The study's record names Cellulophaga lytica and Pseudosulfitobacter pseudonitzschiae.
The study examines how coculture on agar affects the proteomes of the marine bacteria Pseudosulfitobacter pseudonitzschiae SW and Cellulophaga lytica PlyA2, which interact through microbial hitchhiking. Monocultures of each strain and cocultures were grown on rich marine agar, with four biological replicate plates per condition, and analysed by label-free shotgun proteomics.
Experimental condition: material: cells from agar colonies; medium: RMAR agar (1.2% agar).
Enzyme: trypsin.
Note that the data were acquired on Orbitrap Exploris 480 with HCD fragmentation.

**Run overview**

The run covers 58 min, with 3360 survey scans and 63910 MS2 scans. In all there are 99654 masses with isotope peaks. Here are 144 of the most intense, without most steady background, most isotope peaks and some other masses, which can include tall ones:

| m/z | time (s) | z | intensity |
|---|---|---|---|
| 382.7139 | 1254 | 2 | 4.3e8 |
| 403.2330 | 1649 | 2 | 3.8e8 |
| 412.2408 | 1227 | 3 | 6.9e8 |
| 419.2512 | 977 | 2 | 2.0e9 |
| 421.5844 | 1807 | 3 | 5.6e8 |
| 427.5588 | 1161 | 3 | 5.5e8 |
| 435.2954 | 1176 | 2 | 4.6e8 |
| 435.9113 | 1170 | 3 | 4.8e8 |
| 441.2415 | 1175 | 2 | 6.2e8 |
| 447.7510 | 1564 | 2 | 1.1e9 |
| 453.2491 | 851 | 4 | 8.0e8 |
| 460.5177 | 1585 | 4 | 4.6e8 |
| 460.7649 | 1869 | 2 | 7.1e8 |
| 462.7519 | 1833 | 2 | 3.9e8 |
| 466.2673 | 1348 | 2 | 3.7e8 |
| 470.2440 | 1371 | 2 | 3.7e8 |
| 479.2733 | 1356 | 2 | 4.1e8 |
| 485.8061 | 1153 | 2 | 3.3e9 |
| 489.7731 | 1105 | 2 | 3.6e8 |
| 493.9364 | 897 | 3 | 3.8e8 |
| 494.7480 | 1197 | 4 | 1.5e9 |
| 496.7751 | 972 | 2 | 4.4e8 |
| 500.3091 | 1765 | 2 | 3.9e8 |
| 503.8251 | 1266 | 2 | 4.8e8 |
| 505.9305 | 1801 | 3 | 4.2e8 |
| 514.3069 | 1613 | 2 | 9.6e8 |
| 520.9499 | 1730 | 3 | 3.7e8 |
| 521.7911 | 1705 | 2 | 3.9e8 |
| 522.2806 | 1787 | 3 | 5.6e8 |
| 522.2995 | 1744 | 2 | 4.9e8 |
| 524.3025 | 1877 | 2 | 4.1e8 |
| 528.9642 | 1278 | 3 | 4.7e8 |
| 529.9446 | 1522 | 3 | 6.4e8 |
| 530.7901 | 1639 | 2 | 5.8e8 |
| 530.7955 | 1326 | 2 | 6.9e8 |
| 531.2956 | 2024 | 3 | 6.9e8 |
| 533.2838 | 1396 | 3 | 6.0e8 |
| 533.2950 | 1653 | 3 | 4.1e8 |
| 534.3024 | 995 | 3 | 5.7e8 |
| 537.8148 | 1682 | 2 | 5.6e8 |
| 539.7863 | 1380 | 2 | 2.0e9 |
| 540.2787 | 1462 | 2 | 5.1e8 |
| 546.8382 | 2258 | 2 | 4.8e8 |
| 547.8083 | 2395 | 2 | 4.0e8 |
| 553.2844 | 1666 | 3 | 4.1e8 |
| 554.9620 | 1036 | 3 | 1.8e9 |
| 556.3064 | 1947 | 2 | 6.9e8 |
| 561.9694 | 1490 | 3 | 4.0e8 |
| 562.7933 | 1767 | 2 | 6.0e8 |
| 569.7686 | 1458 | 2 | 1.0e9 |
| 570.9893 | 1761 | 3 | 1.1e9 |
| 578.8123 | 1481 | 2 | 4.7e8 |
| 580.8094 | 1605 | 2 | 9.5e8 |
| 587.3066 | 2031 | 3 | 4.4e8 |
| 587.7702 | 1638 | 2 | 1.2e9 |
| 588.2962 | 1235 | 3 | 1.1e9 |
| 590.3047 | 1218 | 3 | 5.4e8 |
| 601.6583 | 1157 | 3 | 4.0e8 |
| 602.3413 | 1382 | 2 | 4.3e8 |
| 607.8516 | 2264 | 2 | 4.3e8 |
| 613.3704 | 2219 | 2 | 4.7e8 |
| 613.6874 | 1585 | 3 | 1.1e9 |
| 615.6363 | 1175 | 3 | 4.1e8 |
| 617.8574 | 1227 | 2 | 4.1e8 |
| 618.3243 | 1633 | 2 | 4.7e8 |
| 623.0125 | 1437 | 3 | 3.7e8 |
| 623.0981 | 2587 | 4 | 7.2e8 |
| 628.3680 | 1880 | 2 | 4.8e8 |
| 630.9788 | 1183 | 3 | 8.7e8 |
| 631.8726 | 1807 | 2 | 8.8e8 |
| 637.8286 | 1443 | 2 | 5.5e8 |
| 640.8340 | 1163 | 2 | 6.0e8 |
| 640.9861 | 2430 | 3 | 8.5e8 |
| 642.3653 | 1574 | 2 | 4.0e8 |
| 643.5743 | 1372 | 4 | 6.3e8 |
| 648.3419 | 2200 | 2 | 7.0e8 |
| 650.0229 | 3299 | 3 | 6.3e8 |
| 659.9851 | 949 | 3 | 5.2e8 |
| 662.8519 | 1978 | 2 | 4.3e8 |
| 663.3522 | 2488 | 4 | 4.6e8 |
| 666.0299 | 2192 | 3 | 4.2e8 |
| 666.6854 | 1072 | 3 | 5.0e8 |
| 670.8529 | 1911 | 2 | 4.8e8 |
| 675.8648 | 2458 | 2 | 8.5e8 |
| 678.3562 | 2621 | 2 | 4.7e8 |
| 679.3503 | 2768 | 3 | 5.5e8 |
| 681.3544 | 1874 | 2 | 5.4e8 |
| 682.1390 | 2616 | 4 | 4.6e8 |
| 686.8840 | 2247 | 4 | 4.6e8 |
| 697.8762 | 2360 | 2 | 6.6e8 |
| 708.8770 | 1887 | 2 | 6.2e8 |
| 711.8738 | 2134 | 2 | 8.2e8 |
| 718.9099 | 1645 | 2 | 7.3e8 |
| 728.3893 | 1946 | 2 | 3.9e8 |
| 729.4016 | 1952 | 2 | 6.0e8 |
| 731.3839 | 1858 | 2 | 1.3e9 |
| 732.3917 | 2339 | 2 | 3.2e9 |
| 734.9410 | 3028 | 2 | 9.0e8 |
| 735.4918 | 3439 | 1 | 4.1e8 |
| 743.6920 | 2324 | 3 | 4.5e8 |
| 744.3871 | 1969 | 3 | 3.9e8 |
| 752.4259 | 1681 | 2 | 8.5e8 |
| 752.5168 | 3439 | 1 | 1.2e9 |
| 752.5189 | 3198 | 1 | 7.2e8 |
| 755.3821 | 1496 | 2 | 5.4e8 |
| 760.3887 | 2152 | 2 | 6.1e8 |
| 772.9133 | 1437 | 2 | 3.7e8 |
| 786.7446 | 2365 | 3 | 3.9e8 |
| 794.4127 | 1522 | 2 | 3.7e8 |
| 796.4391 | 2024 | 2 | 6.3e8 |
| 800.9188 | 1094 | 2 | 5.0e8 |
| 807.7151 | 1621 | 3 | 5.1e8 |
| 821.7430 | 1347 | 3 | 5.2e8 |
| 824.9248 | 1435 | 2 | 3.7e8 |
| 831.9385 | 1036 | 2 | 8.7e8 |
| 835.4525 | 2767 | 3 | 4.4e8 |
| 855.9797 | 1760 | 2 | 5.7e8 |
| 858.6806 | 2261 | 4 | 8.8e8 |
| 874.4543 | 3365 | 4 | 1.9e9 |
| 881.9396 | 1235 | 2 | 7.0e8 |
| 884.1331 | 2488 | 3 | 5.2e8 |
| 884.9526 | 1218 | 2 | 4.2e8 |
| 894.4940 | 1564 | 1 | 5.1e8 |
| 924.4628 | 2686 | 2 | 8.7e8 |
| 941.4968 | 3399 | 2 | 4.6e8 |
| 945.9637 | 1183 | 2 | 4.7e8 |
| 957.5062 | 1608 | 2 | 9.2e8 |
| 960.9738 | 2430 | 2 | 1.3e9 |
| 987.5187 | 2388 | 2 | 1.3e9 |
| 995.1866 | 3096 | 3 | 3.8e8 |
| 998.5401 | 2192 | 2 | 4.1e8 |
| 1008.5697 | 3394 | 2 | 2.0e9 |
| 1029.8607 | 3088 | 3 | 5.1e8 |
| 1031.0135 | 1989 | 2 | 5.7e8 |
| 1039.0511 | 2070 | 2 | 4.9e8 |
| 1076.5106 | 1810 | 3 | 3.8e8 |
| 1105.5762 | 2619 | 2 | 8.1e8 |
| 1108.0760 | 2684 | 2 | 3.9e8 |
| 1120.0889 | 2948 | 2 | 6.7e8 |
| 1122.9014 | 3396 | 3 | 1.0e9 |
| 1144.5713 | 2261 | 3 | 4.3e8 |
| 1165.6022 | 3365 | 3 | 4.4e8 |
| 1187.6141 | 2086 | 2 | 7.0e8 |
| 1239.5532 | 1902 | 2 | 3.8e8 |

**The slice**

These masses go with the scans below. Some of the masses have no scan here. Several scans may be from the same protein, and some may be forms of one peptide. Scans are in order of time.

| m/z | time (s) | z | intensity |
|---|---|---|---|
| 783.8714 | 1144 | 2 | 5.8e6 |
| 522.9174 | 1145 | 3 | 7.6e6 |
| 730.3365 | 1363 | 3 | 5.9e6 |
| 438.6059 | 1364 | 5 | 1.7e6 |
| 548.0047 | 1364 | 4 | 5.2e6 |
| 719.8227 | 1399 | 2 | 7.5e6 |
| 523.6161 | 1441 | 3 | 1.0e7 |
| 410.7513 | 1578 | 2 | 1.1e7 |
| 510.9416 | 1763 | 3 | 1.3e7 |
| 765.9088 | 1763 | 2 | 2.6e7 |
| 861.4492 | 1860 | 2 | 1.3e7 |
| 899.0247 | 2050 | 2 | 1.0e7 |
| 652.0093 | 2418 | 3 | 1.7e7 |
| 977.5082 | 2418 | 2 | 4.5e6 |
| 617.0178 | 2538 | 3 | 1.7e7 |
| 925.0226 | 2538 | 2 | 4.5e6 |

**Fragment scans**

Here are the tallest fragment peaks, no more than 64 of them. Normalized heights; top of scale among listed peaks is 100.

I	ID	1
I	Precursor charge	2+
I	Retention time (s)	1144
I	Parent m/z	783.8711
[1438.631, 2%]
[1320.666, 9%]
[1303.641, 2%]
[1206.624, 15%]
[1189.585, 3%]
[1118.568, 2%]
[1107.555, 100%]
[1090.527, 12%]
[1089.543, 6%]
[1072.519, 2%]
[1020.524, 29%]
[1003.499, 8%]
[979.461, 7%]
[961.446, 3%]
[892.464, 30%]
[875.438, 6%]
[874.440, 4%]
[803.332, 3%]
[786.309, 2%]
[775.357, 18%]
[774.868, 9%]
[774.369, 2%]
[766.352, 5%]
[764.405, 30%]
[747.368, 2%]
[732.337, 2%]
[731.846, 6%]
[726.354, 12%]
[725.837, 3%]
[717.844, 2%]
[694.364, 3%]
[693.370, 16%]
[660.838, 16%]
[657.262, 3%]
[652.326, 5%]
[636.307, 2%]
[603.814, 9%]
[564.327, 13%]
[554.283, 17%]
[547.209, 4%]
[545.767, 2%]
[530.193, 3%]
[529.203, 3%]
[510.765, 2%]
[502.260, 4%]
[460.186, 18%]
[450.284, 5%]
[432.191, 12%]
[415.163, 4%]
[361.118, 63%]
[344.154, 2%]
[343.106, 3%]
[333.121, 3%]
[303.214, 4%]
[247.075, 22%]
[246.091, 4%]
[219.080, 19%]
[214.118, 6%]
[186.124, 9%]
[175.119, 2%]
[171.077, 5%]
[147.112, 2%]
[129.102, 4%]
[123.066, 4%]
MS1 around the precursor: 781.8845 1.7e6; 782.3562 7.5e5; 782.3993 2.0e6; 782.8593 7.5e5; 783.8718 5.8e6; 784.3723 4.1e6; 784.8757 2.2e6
What it could be:
#1 DMNVSQQAENFRK	firm
Fragment assignments:
| m/z | ion |
|---|---|
| 147.112 | y1+ |
| 303.214 | y2+ |
| 450.284 | y3+ |
| 564.327 | y4+ |
| 693.370 | y5+ |
| 764.405 | y6+ |
| 892.464 | y7+ |
| 1020.524 | y8+ |
| 510.765 | y8++ |
| 1107.555 | y9+ |
| 554.283 | y9++ |
| 1206.624 | y10+ |
| 603.814 | y10++ |
| 1320.666 | y11+ |
| 660.838 | y11++ |
| 726.354 | y12++ |
| 247.075 | b2+ |
| 361.118 | b3+ |
| 460.186 | b4+ |
| 803.332 | b7+ |
| 129.102 | y1-H2O+ |
| 875.438 | y7-NH3+ |
| 1003.499 | y8-NH3+ |
| 1089.543 | y9-H2O+ |
| 1090.527 | y9-NH3+ |
| 545.767 | y9-NH3++ |
| 1303.641 | y11-NH3+ |
| 652.326 | y11-NH3++ |
| 717.844 | y12-NH3++ |
| 343.106 | b3-H2O+ |
| 529.203 | b5-H2O+ |
| 530.193 | b5-NH3+ |
| 657.262 | b6-H2O+ |
| 786.309 | b7-NH3+ |
| 219.080 | a2+ |
| 333.121 | a3+ |
| 432.191 | a4+ |
| 774.868 | p-H2O++ |
| 775.357 | p-NH3++ |
| 186.124 | internal NV-CO |
| 214.118 | internal NV |
| 246.091 | internal MN |

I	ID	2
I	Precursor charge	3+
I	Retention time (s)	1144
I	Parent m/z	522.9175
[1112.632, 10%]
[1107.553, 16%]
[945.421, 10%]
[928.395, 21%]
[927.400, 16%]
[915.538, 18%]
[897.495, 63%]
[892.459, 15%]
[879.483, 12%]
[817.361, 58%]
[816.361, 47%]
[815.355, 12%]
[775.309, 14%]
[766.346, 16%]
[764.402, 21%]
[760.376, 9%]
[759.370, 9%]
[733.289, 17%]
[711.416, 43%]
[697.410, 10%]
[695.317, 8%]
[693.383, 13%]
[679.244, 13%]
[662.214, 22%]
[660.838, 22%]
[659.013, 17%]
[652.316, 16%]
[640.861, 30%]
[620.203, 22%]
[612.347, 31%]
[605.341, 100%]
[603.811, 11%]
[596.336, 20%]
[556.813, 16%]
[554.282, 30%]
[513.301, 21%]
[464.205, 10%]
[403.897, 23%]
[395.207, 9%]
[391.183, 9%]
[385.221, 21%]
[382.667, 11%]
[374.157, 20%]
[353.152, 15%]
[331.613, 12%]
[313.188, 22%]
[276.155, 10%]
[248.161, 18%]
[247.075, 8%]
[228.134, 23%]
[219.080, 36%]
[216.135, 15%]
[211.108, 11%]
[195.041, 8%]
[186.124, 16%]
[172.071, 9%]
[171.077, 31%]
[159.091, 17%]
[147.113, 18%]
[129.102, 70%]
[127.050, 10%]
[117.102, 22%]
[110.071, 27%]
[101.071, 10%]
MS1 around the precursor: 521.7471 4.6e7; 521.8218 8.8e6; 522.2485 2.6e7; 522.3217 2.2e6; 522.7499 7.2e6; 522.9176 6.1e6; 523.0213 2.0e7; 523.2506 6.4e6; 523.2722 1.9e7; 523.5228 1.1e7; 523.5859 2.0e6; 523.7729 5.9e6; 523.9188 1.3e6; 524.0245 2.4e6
The same neutral mass as scan 1, in a different charge state and at about the same time. Shared peaks include that scan's b2+, y1+, y6+, y7+, y9+, y9++, y10++ and y11++.
What it could be:
#1 DMNVSQQAENFRK	good
Fragment assignments:
| m/z | ion |
|---|---|
| 147.113 | y1+ |
| 764.402 | y6+ |
| 892.459 | y7+ |
| 1107.553 | y9+ |
| 554.282 | y9++ |
| 603.811 | y10++ |
| 660.838 | y11++ |
| 247.075 | b2+ |
| 129.102 | y1-H2O+ |
| 652.316 | y11-NH3++ |
| 219.080 | a2+ |
| 101.071 | imm Q |
Likely interfering peptide: NGGSDHQIAPSKWVNIHTK/4 at m/z 523.02, with b2+ 172.071, y2+ 248.161, y3+ 385.221, y5+ 612.347, y6+ 711.416, y7+ 897.495

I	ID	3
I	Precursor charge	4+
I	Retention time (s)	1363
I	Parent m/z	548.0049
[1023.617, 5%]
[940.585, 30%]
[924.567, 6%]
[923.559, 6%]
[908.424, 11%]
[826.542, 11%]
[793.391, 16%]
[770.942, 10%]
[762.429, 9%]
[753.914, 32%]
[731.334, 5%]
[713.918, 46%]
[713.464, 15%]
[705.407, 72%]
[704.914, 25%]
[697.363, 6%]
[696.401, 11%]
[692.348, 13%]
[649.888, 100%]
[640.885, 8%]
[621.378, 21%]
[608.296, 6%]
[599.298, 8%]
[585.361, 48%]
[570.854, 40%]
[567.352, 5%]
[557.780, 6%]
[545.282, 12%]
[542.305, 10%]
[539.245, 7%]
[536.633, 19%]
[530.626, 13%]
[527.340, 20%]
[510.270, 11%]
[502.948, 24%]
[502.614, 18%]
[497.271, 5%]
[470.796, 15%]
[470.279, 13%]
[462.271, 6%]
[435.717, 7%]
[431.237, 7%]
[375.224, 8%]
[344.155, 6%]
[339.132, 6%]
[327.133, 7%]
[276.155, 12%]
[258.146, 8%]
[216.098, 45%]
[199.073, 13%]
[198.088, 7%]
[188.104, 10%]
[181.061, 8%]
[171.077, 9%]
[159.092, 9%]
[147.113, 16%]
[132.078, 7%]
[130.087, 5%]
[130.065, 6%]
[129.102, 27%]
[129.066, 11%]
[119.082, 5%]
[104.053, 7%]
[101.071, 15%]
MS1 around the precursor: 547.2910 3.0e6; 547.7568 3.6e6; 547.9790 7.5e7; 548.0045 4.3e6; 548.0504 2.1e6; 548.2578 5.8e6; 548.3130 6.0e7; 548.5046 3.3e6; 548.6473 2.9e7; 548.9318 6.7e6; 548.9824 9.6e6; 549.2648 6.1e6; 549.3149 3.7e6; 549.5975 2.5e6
What it could be:
#1 IADRYHNMLTMDSMPEHK	good
Fragment assignments:
| m/z | ion |
|---|---|
| 147.113 | y1+ |
| 510.270 | y4+ |
| 435.717 | b7++ |
| 557.780 | b9++ |
| 608.296 | b10++ |
| 731.334 | b12++ |
| 129.102 | y1-H2O+ |
| 130.087 | y1-NH3+ |
| 599.298 | b10-H2O++ |
| 104.053 | imm M |
Likely interfering peptide: TNQGTSINLKPIVEK/3 at m/z 547.98, with b2+ 216.098, y2+ 276.155, b3+ 344.155, y3+ 375.224, y5+ 585.361, y7+ 826.542, y8+ 940.585

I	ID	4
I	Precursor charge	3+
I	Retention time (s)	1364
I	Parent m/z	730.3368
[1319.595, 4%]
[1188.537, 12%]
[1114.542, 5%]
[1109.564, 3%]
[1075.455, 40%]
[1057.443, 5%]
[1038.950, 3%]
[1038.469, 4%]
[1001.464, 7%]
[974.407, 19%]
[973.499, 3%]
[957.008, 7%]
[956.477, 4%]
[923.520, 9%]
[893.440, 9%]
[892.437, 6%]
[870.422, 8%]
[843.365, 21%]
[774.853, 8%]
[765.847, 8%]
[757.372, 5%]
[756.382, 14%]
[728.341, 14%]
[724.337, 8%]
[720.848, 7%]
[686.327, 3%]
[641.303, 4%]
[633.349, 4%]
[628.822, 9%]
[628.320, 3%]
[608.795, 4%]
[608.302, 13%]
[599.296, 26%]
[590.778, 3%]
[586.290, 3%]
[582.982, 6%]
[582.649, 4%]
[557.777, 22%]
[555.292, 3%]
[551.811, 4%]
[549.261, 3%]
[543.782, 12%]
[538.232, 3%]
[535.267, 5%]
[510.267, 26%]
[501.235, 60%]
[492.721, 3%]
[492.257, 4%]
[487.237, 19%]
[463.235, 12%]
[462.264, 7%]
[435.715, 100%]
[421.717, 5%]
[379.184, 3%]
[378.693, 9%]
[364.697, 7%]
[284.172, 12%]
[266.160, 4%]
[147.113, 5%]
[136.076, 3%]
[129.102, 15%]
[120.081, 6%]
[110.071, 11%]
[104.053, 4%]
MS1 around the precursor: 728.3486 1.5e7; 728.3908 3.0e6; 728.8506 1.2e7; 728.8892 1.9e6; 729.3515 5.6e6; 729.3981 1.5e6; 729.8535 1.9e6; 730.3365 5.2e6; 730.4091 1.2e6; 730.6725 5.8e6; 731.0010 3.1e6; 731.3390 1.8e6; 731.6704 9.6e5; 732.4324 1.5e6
Same neutral mass as scan 3, in a different charge state and at about the same time. Recurring here: scan 3's b7++, b9++, b10++, y1+ and y4+.
What it could be:
#1 IADRYHNMLTMDSMPEHK	firm
Fragment assignments:
| m/z | ion |
|---|---|
| 147.113 | y1+ |
| 284.172 | y2+ |
| 510.267 | y4+ |
| 641.303 | y5+ |
| 728.341 | y6+ |
| 843.365 | y7+ |
| 974.407 | y8+ |
| 1075.455 | y9+ |
| 538.232 | y9++ |
| 1188.537 | y10+ |
| 756.382 | b6+ |
| 378.693 | b6++ |
| 870.422 | b7+ |
| 435.715 | b7++ |
| 1001.464 | b8+ |
| 501.235 | b8++ |
| 1114.542 | b9+ |
| 557.777 | b9++ |
| 608.302 | b10++ |
| 774.853 | b13++ |
| 129.102 | y1-H2O+ |
| 266.160 | y2-H2O+ |
| 492.257 | y4-H2O+ |
| 1057.443 | y9-H2O+ |
| 492.721 | b8-NH3++ |
| 549.261 | b9-NH3++ |
| 599.296 | b10-H2O++ |
| 765.847 | b13-H2O++ |
| 724.337 | p-H2O+++ |
| 104.053 | imm M |
| 110.071 | imm H |
| 136.076 | imm Y |

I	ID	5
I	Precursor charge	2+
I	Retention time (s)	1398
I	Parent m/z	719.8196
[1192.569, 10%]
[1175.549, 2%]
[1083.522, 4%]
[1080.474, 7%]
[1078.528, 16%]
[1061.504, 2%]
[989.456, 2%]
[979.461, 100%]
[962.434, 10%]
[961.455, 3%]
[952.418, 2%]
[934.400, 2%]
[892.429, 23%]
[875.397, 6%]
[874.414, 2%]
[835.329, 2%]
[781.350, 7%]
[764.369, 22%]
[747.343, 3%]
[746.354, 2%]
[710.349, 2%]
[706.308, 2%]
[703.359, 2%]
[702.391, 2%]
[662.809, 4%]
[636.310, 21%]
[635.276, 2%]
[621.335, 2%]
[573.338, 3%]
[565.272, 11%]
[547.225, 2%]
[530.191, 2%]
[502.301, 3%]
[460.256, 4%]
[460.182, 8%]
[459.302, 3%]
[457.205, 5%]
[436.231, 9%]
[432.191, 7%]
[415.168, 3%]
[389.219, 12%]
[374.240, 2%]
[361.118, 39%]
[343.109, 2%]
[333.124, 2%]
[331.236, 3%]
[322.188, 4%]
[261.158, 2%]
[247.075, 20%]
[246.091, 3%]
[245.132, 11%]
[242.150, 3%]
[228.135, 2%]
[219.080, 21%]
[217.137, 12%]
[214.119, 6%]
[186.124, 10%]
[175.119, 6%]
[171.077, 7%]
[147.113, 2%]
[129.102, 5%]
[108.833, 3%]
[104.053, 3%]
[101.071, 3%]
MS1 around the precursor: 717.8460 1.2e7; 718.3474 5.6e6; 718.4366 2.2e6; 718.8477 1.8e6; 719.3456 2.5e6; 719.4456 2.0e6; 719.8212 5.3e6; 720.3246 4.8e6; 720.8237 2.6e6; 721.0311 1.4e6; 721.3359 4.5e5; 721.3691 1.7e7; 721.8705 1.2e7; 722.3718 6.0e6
Relative to scan 1, this peptide measures about 128.10 Da lighter. Shared peaks include that scan's b2+, b3+ and b4+. Moved by the same mass: scan 1's y3+ to 322.188 (y2+ here), y4+ to 436.231 (y3+ here), y5+ to 565.272 (y4+ here), y6+ to 636.310 (y5+ here), y7+ to 764.369 (y6+ here).
What it could be:
#1 DMNVSQQAENFR	good
Fragment assignments:
| m/z | ion |
|---|---|
| 175.119 | y1+ |
| 322.188 | y2+ |
| 436.231 | y3+ |
| 565.272 | y4+ |
| 636.310 | y5+ |
| 764.369 | y6+ |
| 892.429 | y7+ |
| 979.461 | y8+ |
| 1078.528 | y9+ |
| 1192.569 | y10+ |
| 247.075 | b2+ |
| 361.118 | b3+ |
| 460.182 | b4+ |
| 746.354 | y6-H2O+ |
| 747.343 | y6-NH3+ |
| 874.414 | y7-H2O+ |
| 875.397 | y7-NH3+ |
| 961.455 | y8-H2O+ |
| 962.434 | y8-NH3+ |
| 1061.504 | y9-NH3+ |
| 1175.549 | y10-NH3+ |
| 343.109 | b3-H2O+ |
| 530.191 | b5-NH3+ |
| 219.080 | a2+ |
| 333.124 | a3+ |
| 432.191 | a4+ |
| 186.124 | internal NV-CO |
| 214.119 | internal NV |
| 246.091 | internal MN |
| 457.205 | internal QQAE |
| 101.071 | imm Q |
| 104.053 | imm M |

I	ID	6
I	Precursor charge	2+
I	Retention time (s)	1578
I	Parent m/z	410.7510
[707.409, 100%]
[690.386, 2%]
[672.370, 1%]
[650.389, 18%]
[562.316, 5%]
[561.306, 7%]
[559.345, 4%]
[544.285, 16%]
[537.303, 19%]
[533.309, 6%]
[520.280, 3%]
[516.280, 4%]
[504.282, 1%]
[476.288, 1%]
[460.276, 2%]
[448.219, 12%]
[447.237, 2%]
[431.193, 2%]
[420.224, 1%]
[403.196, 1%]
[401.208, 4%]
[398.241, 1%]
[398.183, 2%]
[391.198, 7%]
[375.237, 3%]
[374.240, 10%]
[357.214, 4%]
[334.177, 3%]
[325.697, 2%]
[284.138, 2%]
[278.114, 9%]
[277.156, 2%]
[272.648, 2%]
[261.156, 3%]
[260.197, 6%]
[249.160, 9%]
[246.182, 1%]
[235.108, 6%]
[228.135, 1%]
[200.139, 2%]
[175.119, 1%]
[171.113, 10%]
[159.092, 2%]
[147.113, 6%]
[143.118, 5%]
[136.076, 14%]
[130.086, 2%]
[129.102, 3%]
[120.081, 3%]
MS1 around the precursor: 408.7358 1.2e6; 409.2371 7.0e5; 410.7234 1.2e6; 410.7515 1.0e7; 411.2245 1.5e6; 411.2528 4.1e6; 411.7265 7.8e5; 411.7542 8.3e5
What it could be:
#1 IGLYNIK	firm
Fragment assignments:
| m/z | ion |
|---|---|
| 147.113 | y1+ |
| 260.197 | y2+ |
| 374.240 | y3+ |
| 537.303 | y4+ |
| 650.389 | y5+ |
| 325.697 | y5++ |
| 707.409 | y6+ |
| 171.113 | b2+ |
| 561.306 | b5+ |
| 129.102 | y1-H2O+ |
| 130.086 | y1-NH3+ |
| 357.214 | y3-NH3+ |
| 520.280 | y4-NH3+ |
| 690.386 | y6-NH3+ |
| 143.118 | a2+ |
| 533.309 | a5+ |
| 200.139 | internal NI-CO |
| 228.135 | internal NI |
| 249.160 | internal LY-CO |
| 277.156 | internal LY |
| 278.114 | internal YN |
| 334.177 | internal GLY |
| 391.198 | internal LYN |
| 448.219 | internal GLYN |
| 504.282 | internal LYNI |
| 136.076 | imm Y |

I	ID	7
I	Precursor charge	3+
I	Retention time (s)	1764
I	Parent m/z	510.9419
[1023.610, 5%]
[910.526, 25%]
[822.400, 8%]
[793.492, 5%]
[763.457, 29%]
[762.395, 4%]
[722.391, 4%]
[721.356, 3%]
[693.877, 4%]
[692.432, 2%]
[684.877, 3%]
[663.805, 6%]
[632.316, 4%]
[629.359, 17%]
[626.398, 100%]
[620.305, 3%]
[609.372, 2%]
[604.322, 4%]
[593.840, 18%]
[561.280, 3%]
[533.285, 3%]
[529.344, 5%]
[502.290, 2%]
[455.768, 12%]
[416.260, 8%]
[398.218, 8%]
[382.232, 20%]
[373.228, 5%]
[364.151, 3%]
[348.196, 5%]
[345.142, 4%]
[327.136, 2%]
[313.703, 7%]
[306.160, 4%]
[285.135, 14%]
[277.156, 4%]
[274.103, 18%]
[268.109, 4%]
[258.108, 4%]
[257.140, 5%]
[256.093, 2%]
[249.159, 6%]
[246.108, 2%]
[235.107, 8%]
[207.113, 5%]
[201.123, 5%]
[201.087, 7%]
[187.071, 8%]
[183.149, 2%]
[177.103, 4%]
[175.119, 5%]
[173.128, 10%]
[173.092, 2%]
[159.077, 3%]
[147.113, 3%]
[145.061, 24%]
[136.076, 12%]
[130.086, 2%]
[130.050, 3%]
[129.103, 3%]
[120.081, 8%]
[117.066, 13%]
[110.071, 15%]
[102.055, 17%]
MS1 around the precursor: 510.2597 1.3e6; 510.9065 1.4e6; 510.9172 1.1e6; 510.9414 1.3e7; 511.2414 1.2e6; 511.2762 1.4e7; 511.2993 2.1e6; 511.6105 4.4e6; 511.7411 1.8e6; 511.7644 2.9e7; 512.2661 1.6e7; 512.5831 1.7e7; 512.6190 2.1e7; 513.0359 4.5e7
What it could be:
#1 SGEAYIFHPIAVAR	firm
Fragment assignments:
| m/z | ion |
|---|---|
| 175.119 | y1+ |
| 416.260 | y4+ |
| 529.344 | y5+ |
| 626.398 | y6+ |
| 313.703 | y6++ |
| 763.457 | y7+ |
| 382.232 | y7++ |
| 910.526 | y8+ |
| 455.768 | y8++ |
| 1023.610 | y9+ |
| 593.840 | y10++ |
| 629.359 | y11++ |
| 693.877 | y12++ |
| 722.391 | y13++ |
| 145.061 | b2+ |
| 274.103 | b3+ |
| 345.142 | b4+ |
| 609.372 | y6-NH3+ |
| 684.877 | y12-H2O++ |
| 256.093 | b3-H2O+ |
| 117.066 | a2+ |
| 246.108 | a3+ |
| 159.077 | internal GE-CO |
| 173.092 | internal EA-CO |
| 187.071 | internal GE |
| 201.087 | internal EA |
| 207.113 | internal AY-CO |
| 235.107 | internal AY |
| 249.159 | internal YI-CO |
| 257.140 | internal FH-CO |
| 258.108 | internal GEA |
| 277.156 | internal YI |
| 285.135 | internal FH |
| 364.151 | internal EAY |
| 398.218 | internal IFH |
| 561.280 | internal YIFH |
| 102.055 | imm E |
| 110.071 | imm H |
| 120.081 | imm F |
| 136.076 | imm Y |

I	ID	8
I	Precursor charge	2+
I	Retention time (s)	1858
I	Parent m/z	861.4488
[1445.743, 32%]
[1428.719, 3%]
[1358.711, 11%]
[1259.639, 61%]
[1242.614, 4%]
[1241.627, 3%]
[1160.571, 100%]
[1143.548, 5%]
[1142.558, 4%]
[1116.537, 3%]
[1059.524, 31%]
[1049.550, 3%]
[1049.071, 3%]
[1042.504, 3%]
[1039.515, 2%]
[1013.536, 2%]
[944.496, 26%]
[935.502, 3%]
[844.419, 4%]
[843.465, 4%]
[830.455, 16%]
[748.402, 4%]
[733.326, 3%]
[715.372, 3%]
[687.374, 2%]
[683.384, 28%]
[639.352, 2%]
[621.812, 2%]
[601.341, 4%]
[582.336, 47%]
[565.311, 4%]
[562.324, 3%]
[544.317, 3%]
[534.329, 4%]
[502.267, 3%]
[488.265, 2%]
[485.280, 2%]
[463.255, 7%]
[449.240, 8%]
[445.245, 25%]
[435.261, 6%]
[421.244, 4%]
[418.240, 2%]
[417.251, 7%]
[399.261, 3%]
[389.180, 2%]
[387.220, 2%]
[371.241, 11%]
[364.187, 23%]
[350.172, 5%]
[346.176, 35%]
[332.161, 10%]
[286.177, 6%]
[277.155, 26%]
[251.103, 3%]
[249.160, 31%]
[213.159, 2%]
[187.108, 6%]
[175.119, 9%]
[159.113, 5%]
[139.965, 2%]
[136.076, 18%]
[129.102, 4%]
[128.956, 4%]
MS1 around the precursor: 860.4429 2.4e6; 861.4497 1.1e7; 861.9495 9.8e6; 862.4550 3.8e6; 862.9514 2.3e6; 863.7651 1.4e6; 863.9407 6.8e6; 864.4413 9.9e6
What it could be:
#1 IYSVVTDNFTPNPVR	firm
Fragment assignments:
| m/z | ion |
|---|---|
| 175.119 | y1+ |
| 371.241 | y3+ |
| 485.280 | y4+ |
| 582.336 | y5+ |
| 683.384 | y6+ |
| 830.455 | y7+ |
| 944.496 | y8+ |
| 1059.524 | y9+ |
| 1160.571 | y10+ |
| 1259.639 | y11+ |
| 1358.711 | y12+ |
| 1445.743 | y13+ |
| 277.155 | b2+ |
| 364.187 | b3+ |
| 463.255 | b4+ |
| 562.324 | b5+ |
| 1039.515 | b9+ |
| 565.311 | y5-NH3+ |
| 1042.504 | y9-NH3+ |
| 1142.558 | y10-H2O+ |
| 1143.548 | y10-NH3+ |
| 1241.627 | y11-H2O+ |
| 1242.614 | y11-NH3+ |
| 621.812 | y11-NH3++ |
| 1428.719 | y13-NH3+ |
| 346.176 | b3-H2O+ |
| 445.245 | b4-H2O+ |
| 544.317 | b5-H2O+ |
| 249.160 | a2+ |
| 435.261 | a4+ |
| 534.329 | a5+ |
| 159.113 | internal SV-CO |
| 187.108 | internal SV |
| 251.103 | internal YS |
| 286.177 | internal SVV |
| 332.161 | internal YSV-H2O |
| 350.172 | internal YSV |
| 449.240 | internal YSVV |
| 136.076 | imm Y |

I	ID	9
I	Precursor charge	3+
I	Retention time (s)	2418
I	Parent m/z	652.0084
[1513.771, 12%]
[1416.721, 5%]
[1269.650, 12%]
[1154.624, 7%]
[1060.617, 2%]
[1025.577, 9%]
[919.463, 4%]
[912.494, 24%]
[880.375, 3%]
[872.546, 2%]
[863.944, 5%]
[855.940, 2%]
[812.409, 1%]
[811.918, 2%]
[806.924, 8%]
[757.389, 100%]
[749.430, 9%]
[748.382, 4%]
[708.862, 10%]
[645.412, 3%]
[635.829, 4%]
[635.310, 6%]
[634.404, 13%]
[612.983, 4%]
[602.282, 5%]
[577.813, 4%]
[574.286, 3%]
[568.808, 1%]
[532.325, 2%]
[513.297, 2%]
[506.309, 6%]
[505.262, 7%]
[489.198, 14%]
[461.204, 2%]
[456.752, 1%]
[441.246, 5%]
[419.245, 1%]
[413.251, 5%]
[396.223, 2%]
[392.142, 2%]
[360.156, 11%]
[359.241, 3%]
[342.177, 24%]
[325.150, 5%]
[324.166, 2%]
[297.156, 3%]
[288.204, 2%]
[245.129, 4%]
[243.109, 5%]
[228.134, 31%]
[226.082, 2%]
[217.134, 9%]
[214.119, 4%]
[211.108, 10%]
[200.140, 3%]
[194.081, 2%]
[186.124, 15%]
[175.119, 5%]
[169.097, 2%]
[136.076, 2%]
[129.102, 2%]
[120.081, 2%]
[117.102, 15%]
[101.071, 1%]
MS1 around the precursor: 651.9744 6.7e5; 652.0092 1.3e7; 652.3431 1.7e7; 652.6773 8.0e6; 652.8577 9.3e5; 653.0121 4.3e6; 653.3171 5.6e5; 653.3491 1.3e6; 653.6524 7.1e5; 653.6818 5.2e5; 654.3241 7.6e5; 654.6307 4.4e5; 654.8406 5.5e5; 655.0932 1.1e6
What it could be:
#1 VQNVPFDEIYDKFAIR	firm
Fragment assignments:
| m/z | ion |
|---|---|
| 175.119 | y1+ |
| 288.204 | y2+ |
| 359.241 | y3+ |
| 506.309 | y4+ |
| 634.404 | y5+ |
| 749.430 | y6+ |
| 912.494 | y7+ |
| 456.752 | y7++ |
| 1025.577 | y8+ |
| 513.297 | y8++ |
| 1154.624 | y9+ |
| 577.813 | y9++ |
| 1269.650 | y10+ |
| 1416.721 | y11+ |
| 708.862 | y11++ |
| 1513.771 | y12+ |
| 757.389 | y12++ |
| 806.924 | y13++ |
| 863.944 | y14++ |
| 228.134 | b2+ |
| 342.177 | b3+ |
| 441.246 | b4+ |
| 568.808 | y9-H2O++ |
| 748.382 | y12-H2O++ |
| 919.463 | y15-NH3++ |
| 211.108 | b2-NH3+ |
| 324.166 | b3-H2O+ |
| 325.150 | b3-NH3+ |
| 200.140 | a2+ |
| 413.251 | a4+ |
| 186.124 | internal NV-CO |
| 214.119 | internal NV |
| 217.134 | internal PF-CO |
| 243.109 | internal QN |
| 245.129 | internal PF |
| 360.156 | internal PFD |
| 489.198 | internal PFDE |
| 602.282 | internal PFDEI |
| 101.071 | imm Q |
| 120.081 | imm F |
| 136.076 | imm Y |

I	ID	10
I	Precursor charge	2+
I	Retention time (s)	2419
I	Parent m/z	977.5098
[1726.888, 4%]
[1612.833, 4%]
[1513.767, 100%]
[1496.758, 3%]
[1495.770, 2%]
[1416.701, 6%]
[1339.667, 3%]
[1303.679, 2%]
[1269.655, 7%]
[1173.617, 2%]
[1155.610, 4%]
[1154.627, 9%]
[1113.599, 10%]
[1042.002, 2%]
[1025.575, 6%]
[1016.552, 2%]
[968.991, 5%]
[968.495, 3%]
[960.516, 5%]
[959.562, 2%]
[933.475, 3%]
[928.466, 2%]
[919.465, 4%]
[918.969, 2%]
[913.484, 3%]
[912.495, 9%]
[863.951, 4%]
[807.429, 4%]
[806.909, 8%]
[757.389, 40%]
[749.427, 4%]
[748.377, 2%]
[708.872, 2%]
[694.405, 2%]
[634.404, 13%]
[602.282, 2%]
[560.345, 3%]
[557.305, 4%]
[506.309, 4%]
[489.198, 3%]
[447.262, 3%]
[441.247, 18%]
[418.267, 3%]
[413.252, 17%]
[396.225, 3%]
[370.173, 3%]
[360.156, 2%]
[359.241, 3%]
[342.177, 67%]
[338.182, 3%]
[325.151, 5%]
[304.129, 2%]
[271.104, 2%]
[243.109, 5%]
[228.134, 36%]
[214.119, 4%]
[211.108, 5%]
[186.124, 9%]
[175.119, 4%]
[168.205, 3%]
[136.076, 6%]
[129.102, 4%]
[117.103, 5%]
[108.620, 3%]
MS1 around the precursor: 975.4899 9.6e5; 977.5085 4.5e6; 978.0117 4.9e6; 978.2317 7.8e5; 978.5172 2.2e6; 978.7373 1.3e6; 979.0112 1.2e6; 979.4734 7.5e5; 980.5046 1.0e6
Same neutral mass as scan 9, at another charge and at about the same time. The peaks in common include scan 9's y9+, y10+, y11+, y11++, y12+, y12++, y13++ and y14++.
What it could be:
#1 VQNVPFDEIYDKFAIR	firm
Fragment assignments:
| m/z | ion |
|---|---|
| 175.119 | y1+ |
| 359.241 | y3+ |
| 506.309 | y4+ |
| 634.404 | y5+ |
| 749.427 | y6+ |
| 912.495 | y7+ |
| 1025.575 | y8+ |
| 1154.627 | y9+ |
| 1269.655 | y10+ |
| 1416.701 | y11+ |
| 708.872 | y11++ |
| 1513.767 | y12+ |
| 757.389 | y12++ |
| 1612.833 | y13+ |
| 806.909 | y13++ |
| 1726.888 | y14+ |
| 863.951 | y14++ |
| 228.134 | b2+ |
| 342.177 | b3+ |
| 441.247 | b4+ |
| 1495.770 | y12-H2O+ |
| 1496.758 | y12-NH3+ |
| 748.377 | y12-H2O++ |
| 918.969 | y15-H2O++ |
| 919.465 | y15-NH3++ |
| 211.108 | b2-NH3+ |
| 325.151 | b3-NH3+ |
| 413.252 | a4+ |
| 968.495 | p-H2O++ |
| 968.991 | p-NH3++ |
| 186.124 | internal NV-CO |
| 214.119 | internal NV |
| 243.109 | internal QN |
| 360.156 | internal PFD |
| 489.198 | internal PFDE |
| 602.282 | internal PFDEI |
| 136.076 | imm Y |

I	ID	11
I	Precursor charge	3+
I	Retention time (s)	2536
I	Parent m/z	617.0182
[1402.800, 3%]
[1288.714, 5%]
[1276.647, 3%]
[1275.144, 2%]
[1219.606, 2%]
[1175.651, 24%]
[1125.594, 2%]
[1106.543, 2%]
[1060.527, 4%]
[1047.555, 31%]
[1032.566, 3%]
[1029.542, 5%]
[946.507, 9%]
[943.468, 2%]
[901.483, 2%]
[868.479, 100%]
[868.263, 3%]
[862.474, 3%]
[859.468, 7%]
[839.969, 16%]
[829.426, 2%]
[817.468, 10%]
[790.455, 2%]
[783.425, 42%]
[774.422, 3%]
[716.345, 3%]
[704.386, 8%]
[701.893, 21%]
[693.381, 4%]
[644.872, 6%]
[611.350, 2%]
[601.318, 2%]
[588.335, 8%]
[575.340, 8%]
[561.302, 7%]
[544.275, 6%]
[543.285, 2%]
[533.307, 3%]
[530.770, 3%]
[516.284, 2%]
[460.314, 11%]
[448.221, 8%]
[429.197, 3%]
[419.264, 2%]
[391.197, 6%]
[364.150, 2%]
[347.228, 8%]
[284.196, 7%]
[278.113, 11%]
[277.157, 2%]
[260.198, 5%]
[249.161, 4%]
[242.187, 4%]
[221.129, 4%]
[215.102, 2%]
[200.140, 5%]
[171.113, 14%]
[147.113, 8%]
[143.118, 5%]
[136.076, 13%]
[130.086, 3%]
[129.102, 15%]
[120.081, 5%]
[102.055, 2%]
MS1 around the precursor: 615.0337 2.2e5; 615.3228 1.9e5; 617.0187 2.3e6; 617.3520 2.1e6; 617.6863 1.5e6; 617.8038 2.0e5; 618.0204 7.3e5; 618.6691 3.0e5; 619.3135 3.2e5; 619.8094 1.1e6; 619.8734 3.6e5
Relative to scan 6, this peptide measures about 1028.55 Da heavier. The peaks in common include scan 6's b2+, b5+, y1+ and y2+. Shifted by that mass, divided by the ion's charge: scan 6's y5++ to 839.969 (y14++ here).
What it could be:
#1 IGLYNIKTELEDLSLK	firm
Fragment assignments:
| m/z | ion |
|---|---|
| 147.113 | y1+ |
| 260.198 | y2+ |
| 347.228 | y3+ |
| 460.314 | y4+ |
| 575.340 | y5+ |
| 704.386 | y6+ |
| 817.468 | y7+ |
| 946.507 | y8+ |
| 1047.555 | y9+ |
| 1175.651 | y10+ |
| 588.335 | y10++ |
| 644.872 | y11++ |
| 701.893 | y12++ |
| 783.425 | y13++ |
| 839.969 | y14++ |
| 868.479 | y15++ |
| 171.113 | b2+ |
| 284.196 | b3+ |
| 561.302 | b5+ |
| 1032.566 | b9+ |
| 129.102 | y1-H2O+ |
| 130.086 | y1-NH3+ |
| 242.187 | y2-H2O+ |
| 1029.542 | y9-H2O+ |
| 693.381 | y12-NH3++ |
| 774.422 | y13-H2O++ |
| 859.468 | y15-H2O++ |
| 544.275 | b5-NH3+ |
| 143.118 | a2+ |
| 533.307 | a5+ |
| 249.161 | internal LY-CO |
| 277.157 | internal LY |
| 278.113 | internal YN |
| 391.197 | internal LYN |
| 448.221 | internal GLYN |
| 102.055 | imm E |
| 136.076 | imm Y |

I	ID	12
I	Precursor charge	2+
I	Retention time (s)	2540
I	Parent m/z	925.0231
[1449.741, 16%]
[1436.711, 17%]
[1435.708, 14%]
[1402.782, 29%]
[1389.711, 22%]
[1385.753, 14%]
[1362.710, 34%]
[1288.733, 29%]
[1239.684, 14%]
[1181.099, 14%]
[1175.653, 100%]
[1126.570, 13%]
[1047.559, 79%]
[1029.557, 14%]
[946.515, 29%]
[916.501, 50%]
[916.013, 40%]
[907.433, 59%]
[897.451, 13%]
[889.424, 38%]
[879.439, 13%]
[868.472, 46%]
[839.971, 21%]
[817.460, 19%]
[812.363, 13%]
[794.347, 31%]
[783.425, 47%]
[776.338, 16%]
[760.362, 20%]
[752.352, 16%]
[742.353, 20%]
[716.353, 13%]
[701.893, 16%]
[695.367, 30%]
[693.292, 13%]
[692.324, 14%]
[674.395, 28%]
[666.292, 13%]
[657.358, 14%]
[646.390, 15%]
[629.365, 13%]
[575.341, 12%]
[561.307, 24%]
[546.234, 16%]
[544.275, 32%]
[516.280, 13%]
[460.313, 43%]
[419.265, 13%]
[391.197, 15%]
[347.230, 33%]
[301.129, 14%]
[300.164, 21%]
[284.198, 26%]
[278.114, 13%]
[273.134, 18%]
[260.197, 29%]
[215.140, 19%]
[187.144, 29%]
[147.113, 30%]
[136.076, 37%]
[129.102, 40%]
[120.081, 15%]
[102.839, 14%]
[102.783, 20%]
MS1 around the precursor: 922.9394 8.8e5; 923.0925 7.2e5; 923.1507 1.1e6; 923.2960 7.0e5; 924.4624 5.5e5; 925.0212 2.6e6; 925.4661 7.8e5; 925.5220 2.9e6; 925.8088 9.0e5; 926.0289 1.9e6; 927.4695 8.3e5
Same neutral mass as scan 11, at another charge and at about the same time. Shared peaks include scan 11's y7+, y8+, y9+, y10+, y12++, y13++, y14++ and y15++.
What it could be:
#1 IGLYNIKTELEDLSLK	firm
Fragment assignments:
| m/z | ion |
|---|---|
| 147.113 | y1+ |
| 260.197 | y2+ |
| 347.230 | y3+ |
| 460.313 | y4+ |
| 575.341 | y5+ |
| 817.460 | y7+ |
| 946.515 | y8+ |
| 1047.559 | y9+ |
| 1175.653 | y10+ |
| 1288.733 | y11+ |
| 1402.782 | y12+ |
| 701.893 | y12++ |
| 783.425 | y13++ |
| 839.971 | y14++ |
| 868.472 | y15++ |
| 284.198 | b3+ |
| 561.307 | b5+ |
| 674.395 | b6+ |
| 1389.711 | b12+ |
| 695.367 | b12++ |
| 129.102 | y1-H2O+ |
| 1029.557 | y9-H2O+ |
| 1385.753 | y12-NH3+ |
| 544.275 | b5-NH3+ |
| 657.358 | b6-NH3+ |
| 646.390 | a6+ |
| 916.013 | p-H2O++ |
| 916.501 | p-NH3++ |
| 278.114 | internal YN |
| 391.197 | internal LYN |
| 136.076 | imm Y |

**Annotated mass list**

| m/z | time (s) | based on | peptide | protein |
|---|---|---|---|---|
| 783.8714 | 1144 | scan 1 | DMNVSQQAENFRK | (P)ppGpp synthetase I, SpoT/RelA (F0RH74) |
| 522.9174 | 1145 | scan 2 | DMNVSQQAENFRK | (P)ppGpp synthetase I, SpoT/RelA (F0RH74) |
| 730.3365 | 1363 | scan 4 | IADRYHNMLTMDSMPEHK | (P)ppGpp synthetase I, SpoT/RelA (F0RH74) |
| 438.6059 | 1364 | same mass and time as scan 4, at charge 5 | IADRYHNMLTMDSMPEHK | (P)ppGpp synthetase I, SpoT/RelA (F0RH74) |
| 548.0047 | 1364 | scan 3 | IADRYHNMLTMDSMPEHK | (P)ppGpp synthetase I, SpoT/RelA (F0RH74) |
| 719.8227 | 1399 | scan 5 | DMNVSQQAENFR | (P)ppGpp synthetase I, SpoT/RelA (F0RH74) |
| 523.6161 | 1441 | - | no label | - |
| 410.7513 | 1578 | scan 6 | IGLYNIK | (P)ppGpp synthetase I, SpoT/RelA (F0RH74) |
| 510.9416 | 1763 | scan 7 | SGEAYIFHPIAVAR | (P)ppGpp synthetase I, SpoT/RelA (F0RH74) |
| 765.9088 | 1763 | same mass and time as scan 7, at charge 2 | SGEAYIFHPIAVAR | (P)ppGpp synthetase I, SpoT/RelA (F0RH74) |
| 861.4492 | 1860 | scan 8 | IYSVVTDNFTPNPVR | (P)ppGpp synthetase I, SpoT/RelA (F0RH74) |
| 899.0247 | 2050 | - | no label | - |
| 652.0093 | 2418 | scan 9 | VQNVPFDEIYDKFAIR | (P)ppGpp synthetase I, SpoT/RelA (F0RH74) |
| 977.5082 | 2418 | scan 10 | VQNVPFDEIYDKFAIR | (P)ppGpp synthetase I, SpoT/RelA (F0RH74) |
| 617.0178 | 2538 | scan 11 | IGLYNIKTELEDLSLK | (P)ppGpp synthetase I, SpoT/RelA (F0RH74) |
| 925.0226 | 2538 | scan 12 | IGLYNIKTELEDLSLK | (P)ppGpp synthetase I, SpoT/RelA (F0RH74) |

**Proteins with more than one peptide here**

- Scans 1, 2, 3, 4, 5, 6, 7, 8, 9, 10, 11 and 12: 8 peptides of (P)ppGpp synthetase I, SpoT/RelA (Celly_0277, F0RH74). These scans cover residues 54-67, 123-135, 151-168, 187-202, 263-278 and 295-309 of its 734 residues.